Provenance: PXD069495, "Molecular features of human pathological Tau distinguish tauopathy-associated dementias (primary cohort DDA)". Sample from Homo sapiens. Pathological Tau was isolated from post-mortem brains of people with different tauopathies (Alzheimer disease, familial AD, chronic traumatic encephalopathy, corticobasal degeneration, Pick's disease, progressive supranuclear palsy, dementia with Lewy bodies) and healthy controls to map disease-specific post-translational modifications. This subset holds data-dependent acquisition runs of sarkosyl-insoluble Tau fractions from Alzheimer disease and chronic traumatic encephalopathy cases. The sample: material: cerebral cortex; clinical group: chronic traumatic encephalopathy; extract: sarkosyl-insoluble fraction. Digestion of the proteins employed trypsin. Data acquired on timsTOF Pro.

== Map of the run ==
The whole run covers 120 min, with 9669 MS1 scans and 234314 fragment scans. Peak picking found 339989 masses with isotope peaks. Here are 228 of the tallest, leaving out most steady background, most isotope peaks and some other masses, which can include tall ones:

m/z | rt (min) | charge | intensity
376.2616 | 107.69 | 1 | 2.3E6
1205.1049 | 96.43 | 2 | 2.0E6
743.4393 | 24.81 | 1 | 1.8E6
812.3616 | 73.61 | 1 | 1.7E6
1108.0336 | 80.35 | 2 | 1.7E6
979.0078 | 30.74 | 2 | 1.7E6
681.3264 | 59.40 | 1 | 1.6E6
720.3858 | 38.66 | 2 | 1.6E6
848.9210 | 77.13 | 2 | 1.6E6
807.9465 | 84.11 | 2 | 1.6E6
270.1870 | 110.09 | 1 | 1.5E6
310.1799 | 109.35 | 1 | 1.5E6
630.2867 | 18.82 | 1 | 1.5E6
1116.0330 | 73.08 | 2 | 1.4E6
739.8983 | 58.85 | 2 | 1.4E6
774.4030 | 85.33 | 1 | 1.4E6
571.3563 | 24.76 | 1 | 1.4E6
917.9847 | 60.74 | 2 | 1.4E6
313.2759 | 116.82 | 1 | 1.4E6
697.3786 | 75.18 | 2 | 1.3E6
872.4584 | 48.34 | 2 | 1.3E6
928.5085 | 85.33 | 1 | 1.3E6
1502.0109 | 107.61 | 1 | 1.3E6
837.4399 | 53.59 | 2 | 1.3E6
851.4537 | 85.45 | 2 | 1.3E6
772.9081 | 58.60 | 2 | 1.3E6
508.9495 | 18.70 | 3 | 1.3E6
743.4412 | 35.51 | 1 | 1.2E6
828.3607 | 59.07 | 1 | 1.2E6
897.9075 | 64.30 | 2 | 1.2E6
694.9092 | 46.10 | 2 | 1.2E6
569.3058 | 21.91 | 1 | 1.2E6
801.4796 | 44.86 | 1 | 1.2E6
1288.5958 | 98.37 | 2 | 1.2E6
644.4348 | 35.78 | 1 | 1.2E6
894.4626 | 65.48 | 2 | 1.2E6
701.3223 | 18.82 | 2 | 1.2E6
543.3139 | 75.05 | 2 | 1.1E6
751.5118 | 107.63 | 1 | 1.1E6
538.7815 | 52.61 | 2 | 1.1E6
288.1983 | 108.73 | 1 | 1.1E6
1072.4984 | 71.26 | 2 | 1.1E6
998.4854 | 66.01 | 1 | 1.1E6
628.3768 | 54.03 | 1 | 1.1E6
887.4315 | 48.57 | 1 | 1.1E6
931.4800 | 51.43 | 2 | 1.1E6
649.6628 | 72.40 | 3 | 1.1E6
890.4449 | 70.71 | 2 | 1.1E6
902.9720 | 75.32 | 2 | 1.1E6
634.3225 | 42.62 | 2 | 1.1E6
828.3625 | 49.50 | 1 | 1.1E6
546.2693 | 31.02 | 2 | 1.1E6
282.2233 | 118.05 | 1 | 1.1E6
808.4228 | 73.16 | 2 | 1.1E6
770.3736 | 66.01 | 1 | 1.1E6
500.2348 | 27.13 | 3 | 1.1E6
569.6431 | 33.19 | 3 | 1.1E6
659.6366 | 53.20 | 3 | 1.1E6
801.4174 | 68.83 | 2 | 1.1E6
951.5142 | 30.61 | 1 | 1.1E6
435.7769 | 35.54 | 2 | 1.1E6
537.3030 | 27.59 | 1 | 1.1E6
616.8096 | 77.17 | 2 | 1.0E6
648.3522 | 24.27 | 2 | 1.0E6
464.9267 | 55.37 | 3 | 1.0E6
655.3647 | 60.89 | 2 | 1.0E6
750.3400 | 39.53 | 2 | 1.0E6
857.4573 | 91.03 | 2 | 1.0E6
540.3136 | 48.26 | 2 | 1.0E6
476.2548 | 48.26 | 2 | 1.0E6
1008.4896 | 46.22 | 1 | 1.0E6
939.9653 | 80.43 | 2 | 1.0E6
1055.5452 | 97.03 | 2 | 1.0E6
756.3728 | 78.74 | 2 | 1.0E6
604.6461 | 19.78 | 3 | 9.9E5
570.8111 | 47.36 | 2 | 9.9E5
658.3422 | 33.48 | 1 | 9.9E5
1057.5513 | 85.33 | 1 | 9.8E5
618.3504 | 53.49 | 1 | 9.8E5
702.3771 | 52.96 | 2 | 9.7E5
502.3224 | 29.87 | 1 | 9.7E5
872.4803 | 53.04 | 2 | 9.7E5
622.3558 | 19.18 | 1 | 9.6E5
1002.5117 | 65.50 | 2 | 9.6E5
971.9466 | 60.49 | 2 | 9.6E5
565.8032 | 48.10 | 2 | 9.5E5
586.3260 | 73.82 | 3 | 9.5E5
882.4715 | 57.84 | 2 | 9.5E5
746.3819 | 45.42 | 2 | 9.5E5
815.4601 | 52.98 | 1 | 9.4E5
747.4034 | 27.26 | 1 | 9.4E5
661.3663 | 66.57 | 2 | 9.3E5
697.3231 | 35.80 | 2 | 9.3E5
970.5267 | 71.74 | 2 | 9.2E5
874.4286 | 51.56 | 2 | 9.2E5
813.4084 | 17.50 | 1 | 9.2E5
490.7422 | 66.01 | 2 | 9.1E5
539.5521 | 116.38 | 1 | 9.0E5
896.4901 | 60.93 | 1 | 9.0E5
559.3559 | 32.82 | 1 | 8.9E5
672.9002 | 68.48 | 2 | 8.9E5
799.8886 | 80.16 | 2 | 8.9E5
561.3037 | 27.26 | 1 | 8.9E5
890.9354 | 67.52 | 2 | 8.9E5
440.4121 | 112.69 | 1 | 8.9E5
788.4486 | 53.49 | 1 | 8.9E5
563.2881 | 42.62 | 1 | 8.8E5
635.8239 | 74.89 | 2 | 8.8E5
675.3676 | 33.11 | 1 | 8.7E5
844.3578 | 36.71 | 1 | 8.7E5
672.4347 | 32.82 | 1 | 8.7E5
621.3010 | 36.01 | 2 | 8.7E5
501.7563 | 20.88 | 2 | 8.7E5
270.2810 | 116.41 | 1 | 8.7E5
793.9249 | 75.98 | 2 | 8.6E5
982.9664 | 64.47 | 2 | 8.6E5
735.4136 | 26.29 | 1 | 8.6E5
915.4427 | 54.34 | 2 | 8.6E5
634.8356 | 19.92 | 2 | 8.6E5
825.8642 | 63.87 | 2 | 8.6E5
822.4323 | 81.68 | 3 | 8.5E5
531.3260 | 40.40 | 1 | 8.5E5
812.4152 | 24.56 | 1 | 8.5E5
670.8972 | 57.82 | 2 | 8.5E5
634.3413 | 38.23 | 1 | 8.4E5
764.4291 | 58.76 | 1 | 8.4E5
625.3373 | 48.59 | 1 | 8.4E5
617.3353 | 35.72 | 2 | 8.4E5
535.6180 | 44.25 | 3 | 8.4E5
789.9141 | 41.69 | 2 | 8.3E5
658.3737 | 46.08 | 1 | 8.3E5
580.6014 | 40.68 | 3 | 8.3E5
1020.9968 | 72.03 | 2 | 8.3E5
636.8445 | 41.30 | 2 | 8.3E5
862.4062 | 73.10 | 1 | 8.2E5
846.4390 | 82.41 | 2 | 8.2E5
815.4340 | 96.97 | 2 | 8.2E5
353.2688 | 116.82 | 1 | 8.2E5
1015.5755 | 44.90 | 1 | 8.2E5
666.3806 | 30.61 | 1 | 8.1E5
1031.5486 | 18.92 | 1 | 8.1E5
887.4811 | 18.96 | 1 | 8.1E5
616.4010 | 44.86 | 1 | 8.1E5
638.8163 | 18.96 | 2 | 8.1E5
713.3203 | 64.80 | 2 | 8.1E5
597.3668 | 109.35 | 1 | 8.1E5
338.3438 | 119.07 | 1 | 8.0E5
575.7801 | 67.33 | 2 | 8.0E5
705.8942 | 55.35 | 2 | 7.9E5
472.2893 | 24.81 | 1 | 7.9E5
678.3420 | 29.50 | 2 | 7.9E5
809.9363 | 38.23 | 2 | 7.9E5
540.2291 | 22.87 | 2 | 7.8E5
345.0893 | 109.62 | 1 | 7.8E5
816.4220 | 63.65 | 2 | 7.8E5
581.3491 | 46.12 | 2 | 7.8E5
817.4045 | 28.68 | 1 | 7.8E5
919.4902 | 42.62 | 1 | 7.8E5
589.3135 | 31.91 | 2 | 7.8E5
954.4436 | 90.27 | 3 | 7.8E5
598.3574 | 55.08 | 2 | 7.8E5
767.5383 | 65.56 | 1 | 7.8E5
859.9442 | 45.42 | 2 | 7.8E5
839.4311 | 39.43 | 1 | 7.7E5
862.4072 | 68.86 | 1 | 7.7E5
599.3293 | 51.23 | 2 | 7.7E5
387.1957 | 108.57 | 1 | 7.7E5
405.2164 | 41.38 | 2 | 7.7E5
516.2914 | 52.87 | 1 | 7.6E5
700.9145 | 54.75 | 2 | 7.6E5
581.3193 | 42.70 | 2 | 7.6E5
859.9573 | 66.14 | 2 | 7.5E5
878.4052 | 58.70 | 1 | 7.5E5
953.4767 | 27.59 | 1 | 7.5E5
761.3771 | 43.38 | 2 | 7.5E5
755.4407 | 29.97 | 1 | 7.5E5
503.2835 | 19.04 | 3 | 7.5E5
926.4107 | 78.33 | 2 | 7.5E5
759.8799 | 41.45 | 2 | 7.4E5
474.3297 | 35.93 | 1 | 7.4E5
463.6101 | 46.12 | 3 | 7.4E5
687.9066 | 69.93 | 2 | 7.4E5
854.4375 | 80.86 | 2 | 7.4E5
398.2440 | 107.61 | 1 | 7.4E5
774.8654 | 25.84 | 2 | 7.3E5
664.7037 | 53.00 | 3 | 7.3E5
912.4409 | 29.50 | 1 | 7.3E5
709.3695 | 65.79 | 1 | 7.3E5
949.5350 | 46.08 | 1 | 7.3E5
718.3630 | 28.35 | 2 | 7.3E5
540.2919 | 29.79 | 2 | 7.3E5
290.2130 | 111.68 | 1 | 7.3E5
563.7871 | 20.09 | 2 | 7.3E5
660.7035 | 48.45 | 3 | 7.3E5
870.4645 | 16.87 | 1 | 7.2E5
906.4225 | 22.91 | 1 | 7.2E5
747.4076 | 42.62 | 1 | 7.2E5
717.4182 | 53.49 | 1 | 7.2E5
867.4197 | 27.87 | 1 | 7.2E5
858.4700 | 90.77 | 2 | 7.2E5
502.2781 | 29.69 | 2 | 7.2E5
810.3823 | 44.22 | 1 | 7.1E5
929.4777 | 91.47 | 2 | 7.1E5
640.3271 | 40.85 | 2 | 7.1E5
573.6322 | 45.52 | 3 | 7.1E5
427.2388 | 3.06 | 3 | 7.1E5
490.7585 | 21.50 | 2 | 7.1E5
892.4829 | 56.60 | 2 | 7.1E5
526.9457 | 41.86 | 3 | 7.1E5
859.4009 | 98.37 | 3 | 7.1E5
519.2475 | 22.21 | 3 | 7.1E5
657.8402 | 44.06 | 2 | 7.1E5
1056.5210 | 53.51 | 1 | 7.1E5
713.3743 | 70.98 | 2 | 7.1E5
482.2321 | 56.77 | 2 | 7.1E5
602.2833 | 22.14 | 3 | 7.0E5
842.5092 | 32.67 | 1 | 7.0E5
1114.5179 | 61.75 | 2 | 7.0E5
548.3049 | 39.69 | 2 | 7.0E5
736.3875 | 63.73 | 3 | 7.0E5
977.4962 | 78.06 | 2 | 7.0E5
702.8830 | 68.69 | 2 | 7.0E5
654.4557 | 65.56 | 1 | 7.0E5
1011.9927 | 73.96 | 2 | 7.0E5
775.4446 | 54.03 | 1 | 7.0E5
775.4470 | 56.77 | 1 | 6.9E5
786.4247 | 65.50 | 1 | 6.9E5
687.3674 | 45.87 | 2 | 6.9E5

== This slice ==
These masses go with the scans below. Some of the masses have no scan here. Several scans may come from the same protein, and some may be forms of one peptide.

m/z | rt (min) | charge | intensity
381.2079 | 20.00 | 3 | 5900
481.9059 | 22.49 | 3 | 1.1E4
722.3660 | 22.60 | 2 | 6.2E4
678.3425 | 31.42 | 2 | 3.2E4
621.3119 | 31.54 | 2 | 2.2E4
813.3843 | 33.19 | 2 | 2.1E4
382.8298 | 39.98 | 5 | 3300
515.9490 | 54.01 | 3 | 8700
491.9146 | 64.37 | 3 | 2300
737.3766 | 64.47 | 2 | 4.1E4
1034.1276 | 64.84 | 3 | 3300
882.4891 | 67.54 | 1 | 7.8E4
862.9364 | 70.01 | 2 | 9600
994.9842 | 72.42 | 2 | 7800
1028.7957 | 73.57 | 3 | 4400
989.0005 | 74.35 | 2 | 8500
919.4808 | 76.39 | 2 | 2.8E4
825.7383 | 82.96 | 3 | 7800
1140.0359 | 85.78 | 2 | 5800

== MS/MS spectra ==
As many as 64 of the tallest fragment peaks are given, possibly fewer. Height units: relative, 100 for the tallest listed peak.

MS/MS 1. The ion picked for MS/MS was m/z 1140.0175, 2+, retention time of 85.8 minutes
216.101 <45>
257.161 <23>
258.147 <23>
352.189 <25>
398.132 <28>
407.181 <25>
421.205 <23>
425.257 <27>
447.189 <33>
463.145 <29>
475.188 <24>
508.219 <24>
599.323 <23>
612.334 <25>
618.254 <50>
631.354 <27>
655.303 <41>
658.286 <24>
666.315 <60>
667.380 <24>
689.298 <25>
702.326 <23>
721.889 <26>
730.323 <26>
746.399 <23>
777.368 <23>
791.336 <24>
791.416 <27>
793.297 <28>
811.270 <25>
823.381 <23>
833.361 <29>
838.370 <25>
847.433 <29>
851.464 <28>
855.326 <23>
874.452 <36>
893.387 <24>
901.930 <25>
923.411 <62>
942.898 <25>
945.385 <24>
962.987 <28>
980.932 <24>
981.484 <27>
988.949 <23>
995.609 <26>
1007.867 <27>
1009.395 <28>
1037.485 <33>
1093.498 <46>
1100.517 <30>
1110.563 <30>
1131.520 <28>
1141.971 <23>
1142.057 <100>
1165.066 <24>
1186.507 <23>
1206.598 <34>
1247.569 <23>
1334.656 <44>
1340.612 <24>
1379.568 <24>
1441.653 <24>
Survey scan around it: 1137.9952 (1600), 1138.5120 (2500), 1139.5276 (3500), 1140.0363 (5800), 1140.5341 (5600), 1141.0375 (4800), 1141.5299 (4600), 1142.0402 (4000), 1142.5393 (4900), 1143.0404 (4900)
Matched peaks: y5 (666.315); y7 (923.411); y9 (1093.498); y10 (1206.598); y11 (1334.656); b7 (945.385); b9 (1186.507); y2-H2O (257.161); y2-NH3 (258.147); precursor-NH3(2+) (1131.520)
Potential peptides:
- LMYFC[+71.0371]TDQLGLEQDFEQK	90%
From: Rho GTPase-activating protein 35 (ARHGAP35, Q9NRY4)

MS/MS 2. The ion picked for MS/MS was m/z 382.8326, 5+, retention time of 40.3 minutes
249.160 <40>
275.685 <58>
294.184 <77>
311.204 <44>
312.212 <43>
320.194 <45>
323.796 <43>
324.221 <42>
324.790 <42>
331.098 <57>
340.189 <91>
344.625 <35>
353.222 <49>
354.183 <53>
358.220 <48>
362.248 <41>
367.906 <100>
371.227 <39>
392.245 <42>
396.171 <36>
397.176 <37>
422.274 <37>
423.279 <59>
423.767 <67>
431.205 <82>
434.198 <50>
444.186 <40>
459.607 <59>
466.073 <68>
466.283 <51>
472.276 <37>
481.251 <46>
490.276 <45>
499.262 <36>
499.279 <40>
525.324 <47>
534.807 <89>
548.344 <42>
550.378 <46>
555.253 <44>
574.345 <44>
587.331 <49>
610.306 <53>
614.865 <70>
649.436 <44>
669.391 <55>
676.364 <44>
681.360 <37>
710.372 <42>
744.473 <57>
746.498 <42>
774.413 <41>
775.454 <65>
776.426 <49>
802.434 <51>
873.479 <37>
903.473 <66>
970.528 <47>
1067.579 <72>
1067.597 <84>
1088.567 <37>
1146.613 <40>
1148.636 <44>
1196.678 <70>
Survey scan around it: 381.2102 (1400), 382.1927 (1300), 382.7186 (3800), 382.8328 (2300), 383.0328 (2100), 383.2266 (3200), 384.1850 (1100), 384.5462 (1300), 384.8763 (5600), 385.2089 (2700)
Matched peaks: y6 (774.413); y7 (873.479); y8 (970.528); y9 (1067.597); b3 (294.184); b8(2+) (422.274); b14(2+) (775.454); y4-H2O (472.276)
Potential peptides:
- VPPPVKPKPPVHFEITK	90%
From: Rho GTPase-activating protein 35 (ARHGAP35, Q9NRY4)

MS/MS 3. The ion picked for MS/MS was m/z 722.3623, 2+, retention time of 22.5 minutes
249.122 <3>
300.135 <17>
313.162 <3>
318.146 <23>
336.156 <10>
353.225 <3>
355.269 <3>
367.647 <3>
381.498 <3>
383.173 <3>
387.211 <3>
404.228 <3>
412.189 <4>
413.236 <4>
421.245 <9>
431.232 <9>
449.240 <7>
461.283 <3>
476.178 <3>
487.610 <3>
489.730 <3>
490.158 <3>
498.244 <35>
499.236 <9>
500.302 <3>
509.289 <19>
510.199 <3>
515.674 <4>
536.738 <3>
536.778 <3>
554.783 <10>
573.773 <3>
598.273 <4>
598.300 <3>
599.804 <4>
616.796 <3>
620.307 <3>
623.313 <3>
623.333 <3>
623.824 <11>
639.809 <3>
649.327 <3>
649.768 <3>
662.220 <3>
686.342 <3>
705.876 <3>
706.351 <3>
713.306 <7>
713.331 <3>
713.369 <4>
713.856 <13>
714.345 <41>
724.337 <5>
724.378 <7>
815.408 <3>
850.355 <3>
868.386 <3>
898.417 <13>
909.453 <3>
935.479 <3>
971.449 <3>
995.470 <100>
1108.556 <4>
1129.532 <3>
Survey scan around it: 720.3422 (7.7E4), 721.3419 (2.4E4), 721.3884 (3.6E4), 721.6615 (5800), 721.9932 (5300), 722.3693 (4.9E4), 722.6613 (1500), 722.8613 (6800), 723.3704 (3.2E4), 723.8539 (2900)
Matched peaks: y4 (509.289); y6 (724.378); y7 (898.417); y8 (995.470); y8(2+) (498.244); y9 (1108.556); y9(2+) (554.783); y10(2+) (598.300); b2 (249.122); b3 (336.156); b4 (449.240); y5-NH3 (620.307); y6-H2O (706.351); y8-NH3(2+) (489.730); y11-H2O(2+) (639.809); b3-H2O (318.146); b4-H2O (431.232); a4 (421.245); precursor-NH3(2+) (713.856)
Potential peptides:
- FTSIPC[+71.0371]SQPQHK	99%
From: Rho GTPase-activating protein 35 (ARHGAP35, Q9NRY4)

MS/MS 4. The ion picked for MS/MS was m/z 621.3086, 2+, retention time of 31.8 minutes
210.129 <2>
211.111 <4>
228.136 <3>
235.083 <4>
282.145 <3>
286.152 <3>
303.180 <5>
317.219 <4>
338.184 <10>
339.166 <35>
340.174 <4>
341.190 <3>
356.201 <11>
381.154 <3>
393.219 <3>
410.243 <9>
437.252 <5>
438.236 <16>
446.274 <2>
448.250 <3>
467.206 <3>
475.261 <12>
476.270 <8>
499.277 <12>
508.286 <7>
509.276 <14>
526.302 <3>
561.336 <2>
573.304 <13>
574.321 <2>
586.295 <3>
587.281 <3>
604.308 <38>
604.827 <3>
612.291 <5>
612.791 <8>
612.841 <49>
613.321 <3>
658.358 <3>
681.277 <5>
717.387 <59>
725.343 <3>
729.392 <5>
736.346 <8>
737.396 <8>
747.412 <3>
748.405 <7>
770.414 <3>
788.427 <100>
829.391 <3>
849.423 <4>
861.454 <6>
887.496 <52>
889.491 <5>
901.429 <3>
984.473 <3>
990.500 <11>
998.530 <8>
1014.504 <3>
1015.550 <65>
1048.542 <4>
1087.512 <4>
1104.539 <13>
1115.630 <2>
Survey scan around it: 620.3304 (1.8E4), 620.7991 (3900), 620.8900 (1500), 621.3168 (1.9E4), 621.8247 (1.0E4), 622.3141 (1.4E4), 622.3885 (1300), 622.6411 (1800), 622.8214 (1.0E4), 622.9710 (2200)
Matched peaks: y4 (448.250); y5 (561.336); y6 (747.412); y7 (861.454); y8 (990.500); y9 (1104.539); b3 (381.154); b5 (681.277); y6-H2O (729.392); y9-NH3 (1087.512); b2-NH3 (235.083); precursor-H2O(2+) (612.291); precursor-NH3(2+) (612.791)
Potential peptides:
- HNENWLSVSR	90%
From: Rho GTPase-activating protein 35 (ARHGAP35, Q9NRY4)

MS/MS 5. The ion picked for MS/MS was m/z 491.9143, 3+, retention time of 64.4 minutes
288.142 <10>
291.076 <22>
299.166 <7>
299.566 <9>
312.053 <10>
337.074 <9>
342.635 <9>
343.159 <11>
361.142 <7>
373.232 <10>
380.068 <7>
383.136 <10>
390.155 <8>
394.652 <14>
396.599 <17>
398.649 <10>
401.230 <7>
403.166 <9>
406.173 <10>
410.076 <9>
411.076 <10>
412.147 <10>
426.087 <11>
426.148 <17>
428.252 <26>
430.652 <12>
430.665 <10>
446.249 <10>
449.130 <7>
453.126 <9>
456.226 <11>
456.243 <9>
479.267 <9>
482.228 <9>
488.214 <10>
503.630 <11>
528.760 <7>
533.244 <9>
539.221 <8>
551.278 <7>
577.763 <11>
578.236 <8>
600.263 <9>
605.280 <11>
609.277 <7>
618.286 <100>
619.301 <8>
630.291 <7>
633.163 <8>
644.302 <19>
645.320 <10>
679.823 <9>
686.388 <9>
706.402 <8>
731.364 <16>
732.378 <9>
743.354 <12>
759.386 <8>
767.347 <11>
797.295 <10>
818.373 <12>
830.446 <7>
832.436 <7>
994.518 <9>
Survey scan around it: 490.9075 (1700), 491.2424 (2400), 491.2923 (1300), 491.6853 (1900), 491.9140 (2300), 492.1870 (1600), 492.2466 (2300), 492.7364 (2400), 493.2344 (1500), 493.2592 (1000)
Matched peaks: y5 (618.286); y6 (731.364); y7 (830.446); b3 (288.142); b6 (644.302); y5-H2O (600.263); y9-NH3(2+) (528.760); VIQD internal (456.243)
Potential peptides:
- MGVIQDVLGEEQR	90%
From: Rho GTPase-activating protein 35 (ARHGAP35, Q9NRY4)

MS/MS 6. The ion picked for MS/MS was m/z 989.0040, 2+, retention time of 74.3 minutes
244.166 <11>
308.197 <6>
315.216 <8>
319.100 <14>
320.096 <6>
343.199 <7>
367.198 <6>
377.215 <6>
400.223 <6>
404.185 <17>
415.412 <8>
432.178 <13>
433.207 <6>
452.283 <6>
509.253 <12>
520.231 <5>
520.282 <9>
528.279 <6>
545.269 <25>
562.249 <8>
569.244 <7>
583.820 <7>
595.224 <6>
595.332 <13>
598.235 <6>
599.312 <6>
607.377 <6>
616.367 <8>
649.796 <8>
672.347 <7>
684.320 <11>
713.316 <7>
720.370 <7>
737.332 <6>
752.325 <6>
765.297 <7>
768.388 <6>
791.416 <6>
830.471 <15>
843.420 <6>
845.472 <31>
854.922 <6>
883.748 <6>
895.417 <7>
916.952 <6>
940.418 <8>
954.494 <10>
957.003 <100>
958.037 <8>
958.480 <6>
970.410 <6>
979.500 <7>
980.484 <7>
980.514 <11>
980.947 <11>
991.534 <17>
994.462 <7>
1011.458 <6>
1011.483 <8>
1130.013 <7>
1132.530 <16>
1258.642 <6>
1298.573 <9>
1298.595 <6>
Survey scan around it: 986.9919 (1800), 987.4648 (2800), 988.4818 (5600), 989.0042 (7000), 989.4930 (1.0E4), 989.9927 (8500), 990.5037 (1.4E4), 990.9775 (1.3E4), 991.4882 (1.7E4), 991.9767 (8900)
Matched peaks: y7 (845.472); y10(2+) (595.332); b2 (319.100); b3 (432.178); b4 (545.269); b9 (1132.530); b12(2+) (720.370); y4-H2O (520.282); a3 (404.185); precursor-CH4SO(2+) (957.003); precursor-NH3(2+) (980.484); PPL internal (308.197)
Potential peptides:
- [+42.0106]-M[+15.9949]ELIQDTSRPPLEYVK	90%
From: Sulfotransferase 1A1 (SULT1A1, P50225) (or a close relative)

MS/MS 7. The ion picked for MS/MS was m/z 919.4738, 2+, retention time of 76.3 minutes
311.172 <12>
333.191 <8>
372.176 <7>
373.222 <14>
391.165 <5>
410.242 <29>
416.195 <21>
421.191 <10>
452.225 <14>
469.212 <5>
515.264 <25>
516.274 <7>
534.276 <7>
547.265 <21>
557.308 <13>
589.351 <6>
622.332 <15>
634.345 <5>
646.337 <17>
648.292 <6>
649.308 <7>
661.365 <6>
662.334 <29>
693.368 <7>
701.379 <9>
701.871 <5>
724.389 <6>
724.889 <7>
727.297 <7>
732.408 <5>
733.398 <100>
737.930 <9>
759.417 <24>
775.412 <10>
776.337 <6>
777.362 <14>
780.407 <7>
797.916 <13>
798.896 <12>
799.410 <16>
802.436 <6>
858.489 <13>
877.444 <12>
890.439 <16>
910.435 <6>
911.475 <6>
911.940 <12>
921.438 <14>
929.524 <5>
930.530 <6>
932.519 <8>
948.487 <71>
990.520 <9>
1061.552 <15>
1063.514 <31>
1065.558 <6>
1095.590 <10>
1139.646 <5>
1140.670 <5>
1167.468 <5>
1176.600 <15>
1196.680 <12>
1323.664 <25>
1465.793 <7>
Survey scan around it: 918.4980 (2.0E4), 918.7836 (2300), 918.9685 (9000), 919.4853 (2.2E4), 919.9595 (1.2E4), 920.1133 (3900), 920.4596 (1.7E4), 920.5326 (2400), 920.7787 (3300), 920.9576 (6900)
Matched peaks: y4 (452.225); y6 (622.332); y7 (693.368); y8 (780.407); y10 (948.487); y11 (1063.514); y12 (1176.600); y13 (1323.664); y15(2+) (798.896); b3 (416.195); b4 (515.264); b5 (662.334); b6 (775.412); b7 (890.439); C[+71.0371]VF internal (421.191); C[+71.0371]VFL internal (534.276)
Potential peptides:
- LQC[+71.0371]VFLDPASAGIGYGR	99%
From: Rho GTPase-activating protein 35 (ARHGAP35, Q9NRY4)

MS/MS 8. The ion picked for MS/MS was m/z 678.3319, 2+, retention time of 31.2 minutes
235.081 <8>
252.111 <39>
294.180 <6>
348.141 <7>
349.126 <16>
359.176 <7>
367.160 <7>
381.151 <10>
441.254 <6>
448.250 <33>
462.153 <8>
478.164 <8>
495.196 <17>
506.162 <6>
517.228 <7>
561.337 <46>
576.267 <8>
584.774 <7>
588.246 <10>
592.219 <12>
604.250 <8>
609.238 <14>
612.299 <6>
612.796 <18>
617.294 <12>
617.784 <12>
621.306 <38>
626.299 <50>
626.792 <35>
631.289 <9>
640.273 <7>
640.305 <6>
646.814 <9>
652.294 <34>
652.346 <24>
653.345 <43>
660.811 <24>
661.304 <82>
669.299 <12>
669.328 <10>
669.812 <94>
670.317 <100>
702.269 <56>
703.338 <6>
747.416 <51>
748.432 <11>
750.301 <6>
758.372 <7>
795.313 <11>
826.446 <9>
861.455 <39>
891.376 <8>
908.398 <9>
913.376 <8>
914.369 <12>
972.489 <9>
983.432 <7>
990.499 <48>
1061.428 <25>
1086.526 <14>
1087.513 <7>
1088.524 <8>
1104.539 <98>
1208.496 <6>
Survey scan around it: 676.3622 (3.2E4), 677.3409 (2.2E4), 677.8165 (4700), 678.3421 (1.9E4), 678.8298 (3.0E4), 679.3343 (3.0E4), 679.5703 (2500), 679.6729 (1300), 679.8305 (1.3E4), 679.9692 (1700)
Compared with scan 4, this peptide measures about 114.05 Da heavier. The peaks in common include scan 4's y4, y5, y6, y7, y8 and y9. Shifted by that mass: scan 4's b3 to 495.196 (b4 here), b5 to 795.313 (b6 here).
Matched peaks: y4 (448.250); y5 (561.337); y6 (747.416); y7 (861.455); y8 (990.499); y9 (1104.539); y10(2+) (621.306); b2 (252.111); b4 (495.196); b5 (609.238); b6 (795.313); b7 (908.398); y8-H2O (972.489); y9-H2O (1086.526); y9-NH3 (1087.513); y10-H2O(2+) (612.299); y10-NH3(2+) (612.796); b2-NH3 (235.081); b3-H2O (348.141); b3-NH3 (349.126); b4-NH3 (478.164); b5-NH3 (592.219); b7-NH3 (891.376); precursor-H2O(2+) (669.328); precursor-NH3(2+) (669.812); HNE internal (381.151); precursor-NH3(2+)+i (670.317); y9-NH3+i (1088.524)
Potential peptides:
- NHNENWLSVSR	99%
From: Rho GTPase-activating protein 35 (ARHGAP35, Q9NRY4)

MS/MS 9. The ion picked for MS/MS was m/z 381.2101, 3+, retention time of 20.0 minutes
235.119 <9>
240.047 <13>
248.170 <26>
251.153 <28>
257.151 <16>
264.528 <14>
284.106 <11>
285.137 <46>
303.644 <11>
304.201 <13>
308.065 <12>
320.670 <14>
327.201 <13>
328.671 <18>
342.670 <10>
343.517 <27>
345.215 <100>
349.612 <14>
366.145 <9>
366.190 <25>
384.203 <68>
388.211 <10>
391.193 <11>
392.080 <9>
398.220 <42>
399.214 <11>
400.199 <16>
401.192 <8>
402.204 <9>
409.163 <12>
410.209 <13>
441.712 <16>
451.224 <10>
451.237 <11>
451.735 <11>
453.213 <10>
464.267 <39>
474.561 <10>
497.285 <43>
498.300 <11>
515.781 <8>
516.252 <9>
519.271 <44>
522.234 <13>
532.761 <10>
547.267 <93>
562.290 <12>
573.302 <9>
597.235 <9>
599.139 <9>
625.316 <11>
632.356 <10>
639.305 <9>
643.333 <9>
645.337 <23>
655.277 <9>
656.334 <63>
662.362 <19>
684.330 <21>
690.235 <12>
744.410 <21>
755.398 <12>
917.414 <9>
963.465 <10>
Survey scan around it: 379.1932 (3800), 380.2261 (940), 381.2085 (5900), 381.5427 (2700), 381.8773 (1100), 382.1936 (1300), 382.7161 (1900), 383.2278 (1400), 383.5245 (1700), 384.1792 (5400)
Matched peaks: y3 (345.215); y5 (645.337); y6 (744.410); y8(3+) (343.517); b2 (251.153); b3 (398.220); b4 (497.285); b6(2+) (399.214); y3-H2O (327.201); y4-H2O (464.267); HFV internal (384.203); VYH internal (400.199); FVY internal (410.209); HFVY internal (547.267)
Potential peptides:
- IHFVYHPTK	85%
- something else	15%
From: Rho GTPase-activating protein 35 (ARHGAP35, Q9NRY4)

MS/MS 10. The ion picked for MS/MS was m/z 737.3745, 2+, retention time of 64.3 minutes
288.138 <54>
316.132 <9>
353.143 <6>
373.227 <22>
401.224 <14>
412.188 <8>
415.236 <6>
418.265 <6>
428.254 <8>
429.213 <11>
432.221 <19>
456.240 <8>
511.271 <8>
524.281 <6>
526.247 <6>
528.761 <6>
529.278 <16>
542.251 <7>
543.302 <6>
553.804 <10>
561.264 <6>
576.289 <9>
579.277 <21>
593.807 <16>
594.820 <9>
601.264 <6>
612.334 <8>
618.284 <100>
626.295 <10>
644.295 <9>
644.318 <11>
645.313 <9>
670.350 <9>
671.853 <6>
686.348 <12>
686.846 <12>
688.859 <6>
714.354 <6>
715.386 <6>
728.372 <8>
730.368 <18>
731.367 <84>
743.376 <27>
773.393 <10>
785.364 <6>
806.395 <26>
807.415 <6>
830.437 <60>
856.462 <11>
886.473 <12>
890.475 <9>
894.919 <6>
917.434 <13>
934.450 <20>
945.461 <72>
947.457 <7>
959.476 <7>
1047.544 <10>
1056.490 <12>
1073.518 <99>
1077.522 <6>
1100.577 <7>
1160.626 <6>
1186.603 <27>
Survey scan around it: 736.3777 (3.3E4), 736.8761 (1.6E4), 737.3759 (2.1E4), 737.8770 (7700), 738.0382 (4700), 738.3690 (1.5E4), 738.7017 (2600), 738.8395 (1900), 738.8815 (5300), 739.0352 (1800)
Same neutral mass as scan 5, in a different charge state and at about the same time. Shared peaks include that scan's b3, y5, y6 and y7.
Matched peaks: y3 (432.221); y4 (561.264); y5 (618.284); y6 (731.367); y7 (830.437); y8 (945.461); y9 (1073.518); y10 (1186.603); y10(2+) (593.807); y12(2+) (671.853); b3 (288.138); b4 (401.224); b5 (529.278); b7 (743.376); b8 (856.462); y5-NH3 (601.264); y9-NH3 (1056.490); b5-H2O (511.271); b6-H2O (626.295); a4 (373.227); a7 (715.386); precursor-H2O(2+) (728.372)
Potential peptides:
- MGVIQDVLGEEQR	99%
From: Rho GTPase-activating protein 35 (ARHGAP35, Q9NRY4)

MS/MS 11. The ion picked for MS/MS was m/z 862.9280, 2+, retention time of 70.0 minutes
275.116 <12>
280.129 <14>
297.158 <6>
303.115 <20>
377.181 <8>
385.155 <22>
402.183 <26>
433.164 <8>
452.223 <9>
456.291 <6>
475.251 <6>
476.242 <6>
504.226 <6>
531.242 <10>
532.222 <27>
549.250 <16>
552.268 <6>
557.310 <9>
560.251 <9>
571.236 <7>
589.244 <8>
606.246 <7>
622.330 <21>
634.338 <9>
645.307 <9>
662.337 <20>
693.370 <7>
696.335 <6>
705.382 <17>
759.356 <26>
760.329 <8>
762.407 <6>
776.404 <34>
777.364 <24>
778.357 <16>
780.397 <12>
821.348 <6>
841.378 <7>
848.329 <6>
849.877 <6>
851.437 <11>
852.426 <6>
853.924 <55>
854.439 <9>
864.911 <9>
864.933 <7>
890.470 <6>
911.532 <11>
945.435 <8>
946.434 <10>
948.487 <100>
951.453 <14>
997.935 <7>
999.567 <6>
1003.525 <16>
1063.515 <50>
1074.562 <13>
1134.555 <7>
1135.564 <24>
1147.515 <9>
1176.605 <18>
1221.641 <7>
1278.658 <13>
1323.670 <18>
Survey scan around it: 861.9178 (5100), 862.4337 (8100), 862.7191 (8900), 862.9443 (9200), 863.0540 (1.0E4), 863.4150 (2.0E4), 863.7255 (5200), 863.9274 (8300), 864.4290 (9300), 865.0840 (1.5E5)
Against scan 7, the neutral mass is about 113.09 Da lighter. Recurring here: that scan's y4, y6, y7, y8, y10, y11, y12 and y13. Moved by the same mass: scan 7's b4 to 402.183 (b3 here), b5 to 549.250 (b4 here), b7 to 777.364 (b6 here).
Matched peaks: y4 (452.223); y6 (622.330); y7 (693.370); y8 (780.397); y9 (851.437); y10 (948.487); y11 (1063.515); y12 (1176.605); y13 (1323.670); b2 (303.115); b3 (402.183); b4 (549.250); b5 (662.337); b6 (777.364); b8 (945.435); b3-NH3 (385.155); b4-H2O (531.242); b4-NH3 (532.222); b5-NH3 (645.307); b6-H2O (759.356); b6-NH3 (760.329); a2 (275.116); a5 (634.338); precursor-H2O(2+) (853.924)
Potential peptides:
- QC[+71.0371]VFLDPASAGIGYGR	99%
From: Rho GTPase-activating protein 35 (ARHGAP35, Q9NRY4)

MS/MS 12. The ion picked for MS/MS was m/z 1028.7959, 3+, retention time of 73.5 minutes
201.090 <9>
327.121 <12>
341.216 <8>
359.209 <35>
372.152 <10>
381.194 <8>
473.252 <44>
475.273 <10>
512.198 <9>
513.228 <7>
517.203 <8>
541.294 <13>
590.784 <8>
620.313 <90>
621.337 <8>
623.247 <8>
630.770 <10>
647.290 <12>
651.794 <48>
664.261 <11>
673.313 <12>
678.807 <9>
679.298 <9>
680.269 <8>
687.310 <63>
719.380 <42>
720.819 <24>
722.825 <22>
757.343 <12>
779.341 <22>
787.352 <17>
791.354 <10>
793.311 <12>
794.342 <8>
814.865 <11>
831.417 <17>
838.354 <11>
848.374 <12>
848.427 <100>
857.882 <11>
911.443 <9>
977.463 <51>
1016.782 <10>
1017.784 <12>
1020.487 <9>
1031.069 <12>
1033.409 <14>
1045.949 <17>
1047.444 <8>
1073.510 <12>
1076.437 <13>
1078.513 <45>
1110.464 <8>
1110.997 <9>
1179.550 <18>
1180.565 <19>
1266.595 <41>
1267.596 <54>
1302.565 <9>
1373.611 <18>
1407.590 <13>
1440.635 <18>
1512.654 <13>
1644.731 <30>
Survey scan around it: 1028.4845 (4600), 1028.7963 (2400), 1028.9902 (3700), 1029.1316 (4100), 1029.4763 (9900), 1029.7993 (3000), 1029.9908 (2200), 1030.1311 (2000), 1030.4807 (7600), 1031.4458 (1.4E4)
Matched peaks: y3 (359.209); y4 (473.252); y5 (620.313); y6 (719.380); y7 (848.427); y8 (977.463); y9 (1078.513); y10 (1179.550); y11 (1266.595); y12 (1440.635); y12(2+) (720.819); b3 (341.216); b5 (541.294); b9 (1073.510); b11 (1302.565); b11(2+) (651.794); b12 (1373.611); b12(2+) (687.310); b13(2+) (722.825); b14(2+) (787.352); b15 (1644.731); b7-H2O(2+) (381.194); b12-NH3(2+) (678.807); b19-NH3(2+) (1045.949); b20-NH3(2+) (1110.464); DNAA internal (372.152); y11+i (1267.596)
Potential peptides:
- NIIEATHMYDNAAEAC[+71.0371]STTEEVFNSPR	99%
From: Rho GTPase-activating protein 35 (ARHGAP35, Q9NRY4)

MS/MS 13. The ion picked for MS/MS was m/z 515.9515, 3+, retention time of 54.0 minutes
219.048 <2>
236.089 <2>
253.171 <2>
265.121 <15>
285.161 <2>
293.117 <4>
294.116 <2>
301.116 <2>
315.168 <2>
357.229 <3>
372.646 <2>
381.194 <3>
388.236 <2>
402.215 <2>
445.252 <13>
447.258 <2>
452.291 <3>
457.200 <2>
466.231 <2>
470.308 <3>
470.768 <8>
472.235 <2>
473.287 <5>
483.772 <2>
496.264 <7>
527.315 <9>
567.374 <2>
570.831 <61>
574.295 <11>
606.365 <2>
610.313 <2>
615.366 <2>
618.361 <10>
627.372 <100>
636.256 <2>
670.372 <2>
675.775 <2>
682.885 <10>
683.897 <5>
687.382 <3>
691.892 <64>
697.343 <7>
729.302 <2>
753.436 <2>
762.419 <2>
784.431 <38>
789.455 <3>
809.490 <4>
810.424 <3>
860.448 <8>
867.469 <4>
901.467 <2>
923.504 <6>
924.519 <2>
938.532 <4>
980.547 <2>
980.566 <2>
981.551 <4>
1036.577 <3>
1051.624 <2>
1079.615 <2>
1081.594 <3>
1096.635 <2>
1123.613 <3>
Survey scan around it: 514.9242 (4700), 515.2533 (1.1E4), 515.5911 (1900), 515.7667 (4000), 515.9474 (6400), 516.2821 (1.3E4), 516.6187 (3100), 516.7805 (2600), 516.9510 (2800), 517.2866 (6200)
Matched peaks: y3 (388.236); y4 (445.252); y5 (574.295); y6 (687.382); y7 (784.431); y8(2+) (470.768); y9(2+) (527.315); y10(2+) (570.831); y11(2+) (627.372); y12(2+) (691.892); b2 (293.117); b6 (762.419); y8-NH3 (923.504); y9-NH3 (1036.577); y10-NH3 (1123.613); y11-H2O(2+) (618.361); y12-H2O(2+) (682.885); a2 (265.121); EGN internal (301.116); SLR internal (357.229); LSLR internal (470.308)
Potential peptides:
- YELSLRPIEGNVR	99%
From: Rho GTPase-activating protein 35 (ARHGAP35, Q9NRY4)

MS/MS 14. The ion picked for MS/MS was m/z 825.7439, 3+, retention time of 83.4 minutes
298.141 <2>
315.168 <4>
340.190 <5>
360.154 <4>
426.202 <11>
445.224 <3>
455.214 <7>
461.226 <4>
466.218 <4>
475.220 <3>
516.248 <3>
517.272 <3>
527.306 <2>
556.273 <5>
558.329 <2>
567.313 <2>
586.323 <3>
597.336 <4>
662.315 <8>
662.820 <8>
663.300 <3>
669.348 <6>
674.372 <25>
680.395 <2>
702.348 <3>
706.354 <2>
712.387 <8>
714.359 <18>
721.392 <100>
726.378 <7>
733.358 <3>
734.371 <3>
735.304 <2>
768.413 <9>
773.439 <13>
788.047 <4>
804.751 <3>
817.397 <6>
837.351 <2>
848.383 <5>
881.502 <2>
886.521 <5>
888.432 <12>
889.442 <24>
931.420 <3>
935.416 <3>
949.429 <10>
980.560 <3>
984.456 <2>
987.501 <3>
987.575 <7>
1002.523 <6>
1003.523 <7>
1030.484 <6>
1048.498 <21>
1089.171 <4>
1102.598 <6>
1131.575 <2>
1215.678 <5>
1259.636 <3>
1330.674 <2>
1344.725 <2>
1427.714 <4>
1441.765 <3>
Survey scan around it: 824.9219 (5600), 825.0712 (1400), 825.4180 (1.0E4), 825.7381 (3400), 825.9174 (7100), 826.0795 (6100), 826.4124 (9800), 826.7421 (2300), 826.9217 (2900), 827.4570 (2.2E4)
Matched peaks: y5 (597.336); y6 (726.378); y7 (889.442); y7(2+) (445.224); y8 (1002.523); y10 (1259.636); y11 (1330.674); y12 (1427.714); y12(2+) (714.359); y20(3+) (788.047); b5 (586.323); b6 (733.358); b7 (848.383); b8 (949.429); b9 (1048.498); b8-H2O (931.420); b9-H2O (1030.484); a5 (558.329); PAE internal (298.141); PFD internal (360.154); PAEQLY internal (702.348); PFDLM[+15.9949]D internal (735.304); y8+i (1003.523)
Potential peptides:
- IPFDLM[+15.9949]DTVPAEQLYEAHLEK	99%
From: Rho GTPase-activating protein 35 (ARHGAP35, Q9NRY4)

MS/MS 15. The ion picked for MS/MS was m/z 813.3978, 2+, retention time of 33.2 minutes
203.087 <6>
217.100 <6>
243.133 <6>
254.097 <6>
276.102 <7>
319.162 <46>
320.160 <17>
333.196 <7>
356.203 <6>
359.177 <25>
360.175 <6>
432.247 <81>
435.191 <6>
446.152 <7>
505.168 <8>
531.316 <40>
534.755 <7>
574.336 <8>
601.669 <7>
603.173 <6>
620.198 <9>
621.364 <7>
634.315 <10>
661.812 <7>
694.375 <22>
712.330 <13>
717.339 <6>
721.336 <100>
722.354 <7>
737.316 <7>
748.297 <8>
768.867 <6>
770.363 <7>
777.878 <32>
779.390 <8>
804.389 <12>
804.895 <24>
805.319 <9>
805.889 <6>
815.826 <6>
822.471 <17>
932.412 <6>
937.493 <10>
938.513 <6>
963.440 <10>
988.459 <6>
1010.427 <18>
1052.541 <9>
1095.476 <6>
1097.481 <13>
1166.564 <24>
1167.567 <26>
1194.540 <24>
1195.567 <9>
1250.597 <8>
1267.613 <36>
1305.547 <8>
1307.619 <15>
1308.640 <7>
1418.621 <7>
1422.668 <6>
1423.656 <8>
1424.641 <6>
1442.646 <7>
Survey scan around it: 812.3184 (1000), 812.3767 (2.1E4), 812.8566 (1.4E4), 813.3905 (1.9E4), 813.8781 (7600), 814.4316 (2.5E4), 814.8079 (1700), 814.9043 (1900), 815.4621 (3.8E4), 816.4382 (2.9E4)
Matched peaks: y3 (319.162); y4 (432.247); y5 (531.316); y6 (694.375); y7 (822.471); y8 (937.493); y9 (1052.541); y10 (1166.564); y11 (1267.613); y11(2+) (634.315); y12(2+) (721.336); y13(2+) (777.878); b3 (359.177); b8 (932.412); b9 (1095.476); b10 (1194.540); b11 (1307.619); b12 (1422.668); y11-NH3 (1250.597); y12-H2O (1423.656); y12-NH3 (1424.641); y12-H2O(2+) (712.330); y13-H2O(2+) (768.867); precursor-H2O(2+) (804.389); precursor-NH3(2+) (804.895); C[+71.0371]T internal (276.102); TNDD internal (446.152); C[+71.0371]TND internal (505.168); y10+i (1167.567)
Potential peptides:
- ALC[+71.0371]TNDDKYVIDGK	99%
From: Rho GTPase-activating protein 35 (ARHGAP35, Q9NRY4)

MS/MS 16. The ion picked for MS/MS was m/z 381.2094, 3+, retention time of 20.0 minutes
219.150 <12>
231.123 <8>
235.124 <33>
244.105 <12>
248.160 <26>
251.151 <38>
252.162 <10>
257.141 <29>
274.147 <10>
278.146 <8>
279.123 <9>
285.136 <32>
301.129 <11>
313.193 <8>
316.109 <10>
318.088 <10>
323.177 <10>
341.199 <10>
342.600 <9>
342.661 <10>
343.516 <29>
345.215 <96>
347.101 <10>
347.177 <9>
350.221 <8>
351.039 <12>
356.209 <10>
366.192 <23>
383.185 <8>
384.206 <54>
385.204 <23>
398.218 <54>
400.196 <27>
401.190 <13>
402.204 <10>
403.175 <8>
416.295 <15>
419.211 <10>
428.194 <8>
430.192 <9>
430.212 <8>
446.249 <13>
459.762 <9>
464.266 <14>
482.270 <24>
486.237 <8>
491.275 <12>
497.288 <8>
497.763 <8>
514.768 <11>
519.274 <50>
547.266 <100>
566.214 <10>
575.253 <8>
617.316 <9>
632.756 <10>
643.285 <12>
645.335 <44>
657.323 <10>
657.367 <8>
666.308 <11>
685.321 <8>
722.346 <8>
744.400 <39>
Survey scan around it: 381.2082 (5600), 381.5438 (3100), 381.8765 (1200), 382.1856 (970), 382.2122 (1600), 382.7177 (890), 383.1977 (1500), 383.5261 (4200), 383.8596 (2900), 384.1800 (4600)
Same precursor as scan 9 and at about the same time. Recurring here: scan 9's b2, b3, b4, y3, y5, y6 and y8(3+).
Matched peaks: y2 (248.160); y3 (345.215); y4 (482.270); y5 (645.335); y5(2+) (323.177); y6 (744.400); y8(2+) (514.768); y8(3+) (343.516); b2 (251.151); b3 (398.218); b4 (497.288); y4-H2O (464.266); HFV internal (384.206); VYH internal (400.196); HFVY internal (547.266)
Potential peptides:
- IHFVYHPTK	99%
From: Rho GTPase-activating protein 35 (ARHGAP35, Q9NRY4)

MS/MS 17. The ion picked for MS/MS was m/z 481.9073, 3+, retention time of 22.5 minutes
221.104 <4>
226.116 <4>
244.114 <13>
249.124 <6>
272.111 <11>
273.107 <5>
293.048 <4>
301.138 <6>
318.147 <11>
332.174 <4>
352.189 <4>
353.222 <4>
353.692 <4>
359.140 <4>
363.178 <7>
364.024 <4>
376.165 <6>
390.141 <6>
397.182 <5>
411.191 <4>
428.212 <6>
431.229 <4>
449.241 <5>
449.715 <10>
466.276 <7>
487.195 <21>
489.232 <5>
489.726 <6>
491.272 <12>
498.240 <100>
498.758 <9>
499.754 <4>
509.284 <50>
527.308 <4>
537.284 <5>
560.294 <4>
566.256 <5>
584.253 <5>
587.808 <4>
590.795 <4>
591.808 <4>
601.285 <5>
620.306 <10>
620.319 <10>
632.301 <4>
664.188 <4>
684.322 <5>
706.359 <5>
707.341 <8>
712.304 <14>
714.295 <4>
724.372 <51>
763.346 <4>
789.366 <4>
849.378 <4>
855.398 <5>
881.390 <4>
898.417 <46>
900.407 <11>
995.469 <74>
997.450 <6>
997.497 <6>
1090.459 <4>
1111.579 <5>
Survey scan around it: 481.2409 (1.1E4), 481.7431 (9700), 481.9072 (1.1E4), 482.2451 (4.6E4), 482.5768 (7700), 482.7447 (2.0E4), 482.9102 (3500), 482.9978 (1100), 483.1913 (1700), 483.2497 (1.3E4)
The same neutral mass as scan 3, at another charge and at about the same time. Recurring here: scan 3's b2, b4, y4, y6, y7, y8 and y8(2+).
Matched peaks: y4 (509.284); y6 (724.372); y7 (898.417); y7(2+) (449.715); y8 (995.469); y8(2+) (498.240); b2 (249.124); b4 (449.241); y4-H2O (491.272); y5-NH3 (620.319); y6-H2O (706.359); y6-NH3 (707.341); y7-NH3 (881.390); y8-H2O(2+) (489.232); y8-NH3(2+) (489.726); b3-H2O (318.147); b4-H2O (431.229); b7-H2O (789.366); PC[+71.0371]S internal (359.140); PQH internal (363.178); PC[+71.0371]SQ internal (487.195); PC[+71.0371]SQP internal (584.253); PC[+71.0371]SQPQ internal (712.304)
Potential peptides:
- FTSIPC[+71.0371]SQPQHK	90%
From: Rho GTPase-activating protein 35 (ARHGAP35, Q9NRY4)

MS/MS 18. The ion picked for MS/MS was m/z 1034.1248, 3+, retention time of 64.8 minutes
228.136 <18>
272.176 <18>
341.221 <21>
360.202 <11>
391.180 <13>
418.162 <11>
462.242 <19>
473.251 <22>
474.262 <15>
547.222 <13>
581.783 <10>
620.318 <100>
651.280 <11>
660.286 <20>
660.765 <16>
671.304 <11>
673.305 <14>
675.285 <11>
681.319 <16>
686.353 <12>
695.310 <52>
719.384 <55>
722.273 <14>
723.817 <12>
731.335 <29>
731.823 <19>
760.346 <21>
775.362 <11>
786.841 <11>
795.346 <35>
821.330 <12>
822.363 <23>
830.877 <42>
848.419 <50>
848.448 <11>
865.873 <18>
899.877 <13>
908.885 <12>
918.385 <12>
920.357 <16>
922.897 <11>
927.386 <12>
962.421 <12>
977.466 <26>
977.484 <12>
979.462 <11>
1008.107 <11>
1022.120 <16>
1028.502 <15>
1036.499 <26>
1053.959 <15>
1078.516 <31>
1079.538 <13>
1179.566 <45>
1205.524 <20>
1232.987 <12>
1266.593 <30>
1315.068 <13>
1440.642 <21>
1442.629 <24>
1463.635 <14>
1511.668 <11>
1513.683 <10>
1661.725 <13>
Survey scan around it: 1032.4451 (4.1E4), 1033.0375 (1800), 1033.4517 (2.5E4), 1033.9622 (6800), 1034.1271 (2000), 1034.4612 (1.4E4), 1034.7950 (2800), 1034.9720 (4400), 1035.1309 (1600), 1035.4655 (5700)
Relative to scan 12, the neutral mass is about 15.99 Da heavier. Shared peaks include scan 12's y5, y6, y7, y8, y9, y10, y11 and y12. Moved by the same mass, divided by the ion's charge: scan 12's b12(2+) to 695.310, b14(2+) to 795.346.
Matched peaks: y2 (272.176); y4 (473.251); y5 (620.318); y6 (719.384); y6(2+) (360.202); y7 (848.419); y8 (977.466); y9 (1078.516); y10 (1179.566); y11 (1266.593); y12 (1440.642); y13 (1511.668); b2 (228.136); b3 (341.221); b12(2+) (695.310); b14(2+) (795.346); b15(2+) (830.877); b26(2+) (1463.635); y10-NH3(2+) (581.783); b11-NH3(2+) (651.280); b13-H2O (1442.629); b14-NH3(2+) (786.841); b15-NH3(2+) (822.363); b16-H2O(2+) (908.885); b19-NH3(2+) (1053.959)
Potential peptides:
- NIIEATHM[+15.9949]YDNAAEAC[+71.0371]STTEEVFNSPR	99%
From: Rho GTPase-activating protein 35 (ARHGAP35, Q9NRY4)

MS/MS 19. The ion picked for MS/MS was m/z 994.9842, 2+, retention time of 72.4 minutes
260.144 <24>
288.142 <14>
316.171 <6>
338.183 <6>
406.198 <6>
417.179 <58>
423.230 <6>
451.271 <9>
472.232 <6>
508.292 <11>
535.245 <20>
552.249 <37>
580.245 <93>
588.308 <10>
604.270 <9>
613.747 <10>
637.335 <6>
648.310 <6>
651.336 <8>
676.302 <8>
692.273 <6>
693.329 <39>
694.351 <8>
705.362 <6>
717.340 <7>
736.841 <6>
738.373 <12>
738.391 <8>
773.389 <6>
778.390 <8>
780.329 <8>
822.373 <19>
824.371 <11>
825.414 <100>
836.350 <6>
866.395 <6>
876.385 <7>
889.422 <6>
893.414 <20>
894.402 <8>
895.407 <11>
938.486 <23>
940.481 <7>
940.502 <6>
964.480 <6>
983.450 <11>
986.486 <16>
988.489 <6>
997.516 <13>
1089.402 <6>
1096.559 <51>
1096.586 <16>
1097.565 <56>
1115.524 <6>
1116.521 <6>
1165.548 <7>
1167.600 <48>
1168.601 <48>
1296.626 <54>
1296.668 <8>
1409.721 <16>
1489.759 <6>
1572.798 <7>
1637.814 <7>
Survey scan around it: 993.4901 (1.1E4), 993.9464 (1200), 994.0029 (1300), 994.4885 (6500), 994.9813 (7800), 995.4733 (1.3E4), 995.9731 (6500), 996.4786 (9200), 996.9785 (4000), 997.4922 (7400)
Matched peaks: y2 (338.183); y3 (451.271); y4 (508.292); y5 (637.335); y6 (738.373); y7 (825.414); y8 (938.486); y10 (1096.559); y11 (1167.600); y12 (1296.626); y13 (1409.721); y13(2+) (705.362); y14 (1572.798); b2 (288.142); b3 (417.179); b4 (580.245); b5 (693.329); b6 (822.373); b7 (893.414); y14-NH3(2+) (778.390); a2 (260.144); a4 (552.249); precursor-NH3(2+) (986.486); IEY internal (406.198); EYIE internal (535.245); y10+i (1097.565); y11+i (1168.601)
Potential peptides:
- C[+71.0371]IEYIEATGLSTEGIYR	99%
From: Rho GTPase-activating protein 35 (ARHGAP35, Q9NRY4)

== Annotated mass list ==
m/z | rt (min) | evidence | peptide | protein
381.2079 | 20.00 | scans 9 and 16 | IHFVYHPTK | ARHGAP35
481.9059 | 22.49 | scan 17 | FTSIPC[+71.0371]SQPQHK | ARHGAP35
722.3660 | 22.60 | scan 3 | FTSIPC[+71.0371]SQPQHK | ARHGAP35
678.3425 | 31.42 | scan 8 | NHNENWLSVSR | ARHGAP35
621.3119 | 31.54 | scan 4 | HNENWLSVSR | ARHGAP35
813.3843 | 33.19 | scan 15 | ALC[+71.0371]TNDDKYVIDGK | ARHGAP35
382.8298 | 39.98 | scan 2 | VPPPVKPKPPVHFEITK | ARHGAP35
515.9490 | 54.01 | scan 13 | YELSLRPIEGNVR | ARHGAP35
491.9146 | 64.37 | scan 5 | MGVIQDVLGEEQR | ARHGAP35
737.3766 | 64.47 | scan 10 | MGVIQDVLGEEQR | ARHGAP35
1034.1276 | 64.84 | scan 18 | NIIEATHM[+15.9949]YDNAAEAC[+71.0371]STTEEVFNSPR | ARHGAP35
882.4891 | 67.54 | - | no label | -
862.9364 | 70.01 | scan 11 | QC[+71.0371]VFLDPASAGIGYGR | ARHGAP35
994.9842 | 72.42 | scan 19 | C[+71.0371]IEYIEATGLSTEGIYR | ARHGAP35
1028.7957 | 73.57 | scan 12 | NIIEATHMYDNAAEAC[+71.0371]STTEEVFNSPR | ARHGAP35
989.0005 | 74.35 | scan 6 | [+42.0106]-M[+15.9949]ELIQDTSRPPLEYVK | SULT1A1 (or a close relative)
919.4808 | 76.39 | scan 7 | LQC[+71.0371]VFLDPASAGIGYGR | ARHGAP35
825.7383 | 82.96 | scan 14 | IPFDLM[+15.9949]DTVPAEQLYEAHLEK | ARHGAP35
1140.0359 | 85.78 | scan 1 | LMYFC[+71.0371]TDQLGLEQDFEQK | ARHGAP35

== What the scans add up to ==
- Scans 1, 2, 3, 4, 5, 7, 8, 9, 10, 11, 12, 13, 14, 15, 16, 17, 18 and 19: 14 peptides of Rho GTPase-activating protein 35 (ARHGAP35, Q9NRY4). These scans cover residues 131-148, 287-297, 402-422, 517-529, 548-556, 618-631, 633-645, 728-744, 919-930, 946-972, 1037-1053 and 1268-1284 of its 1499 residues.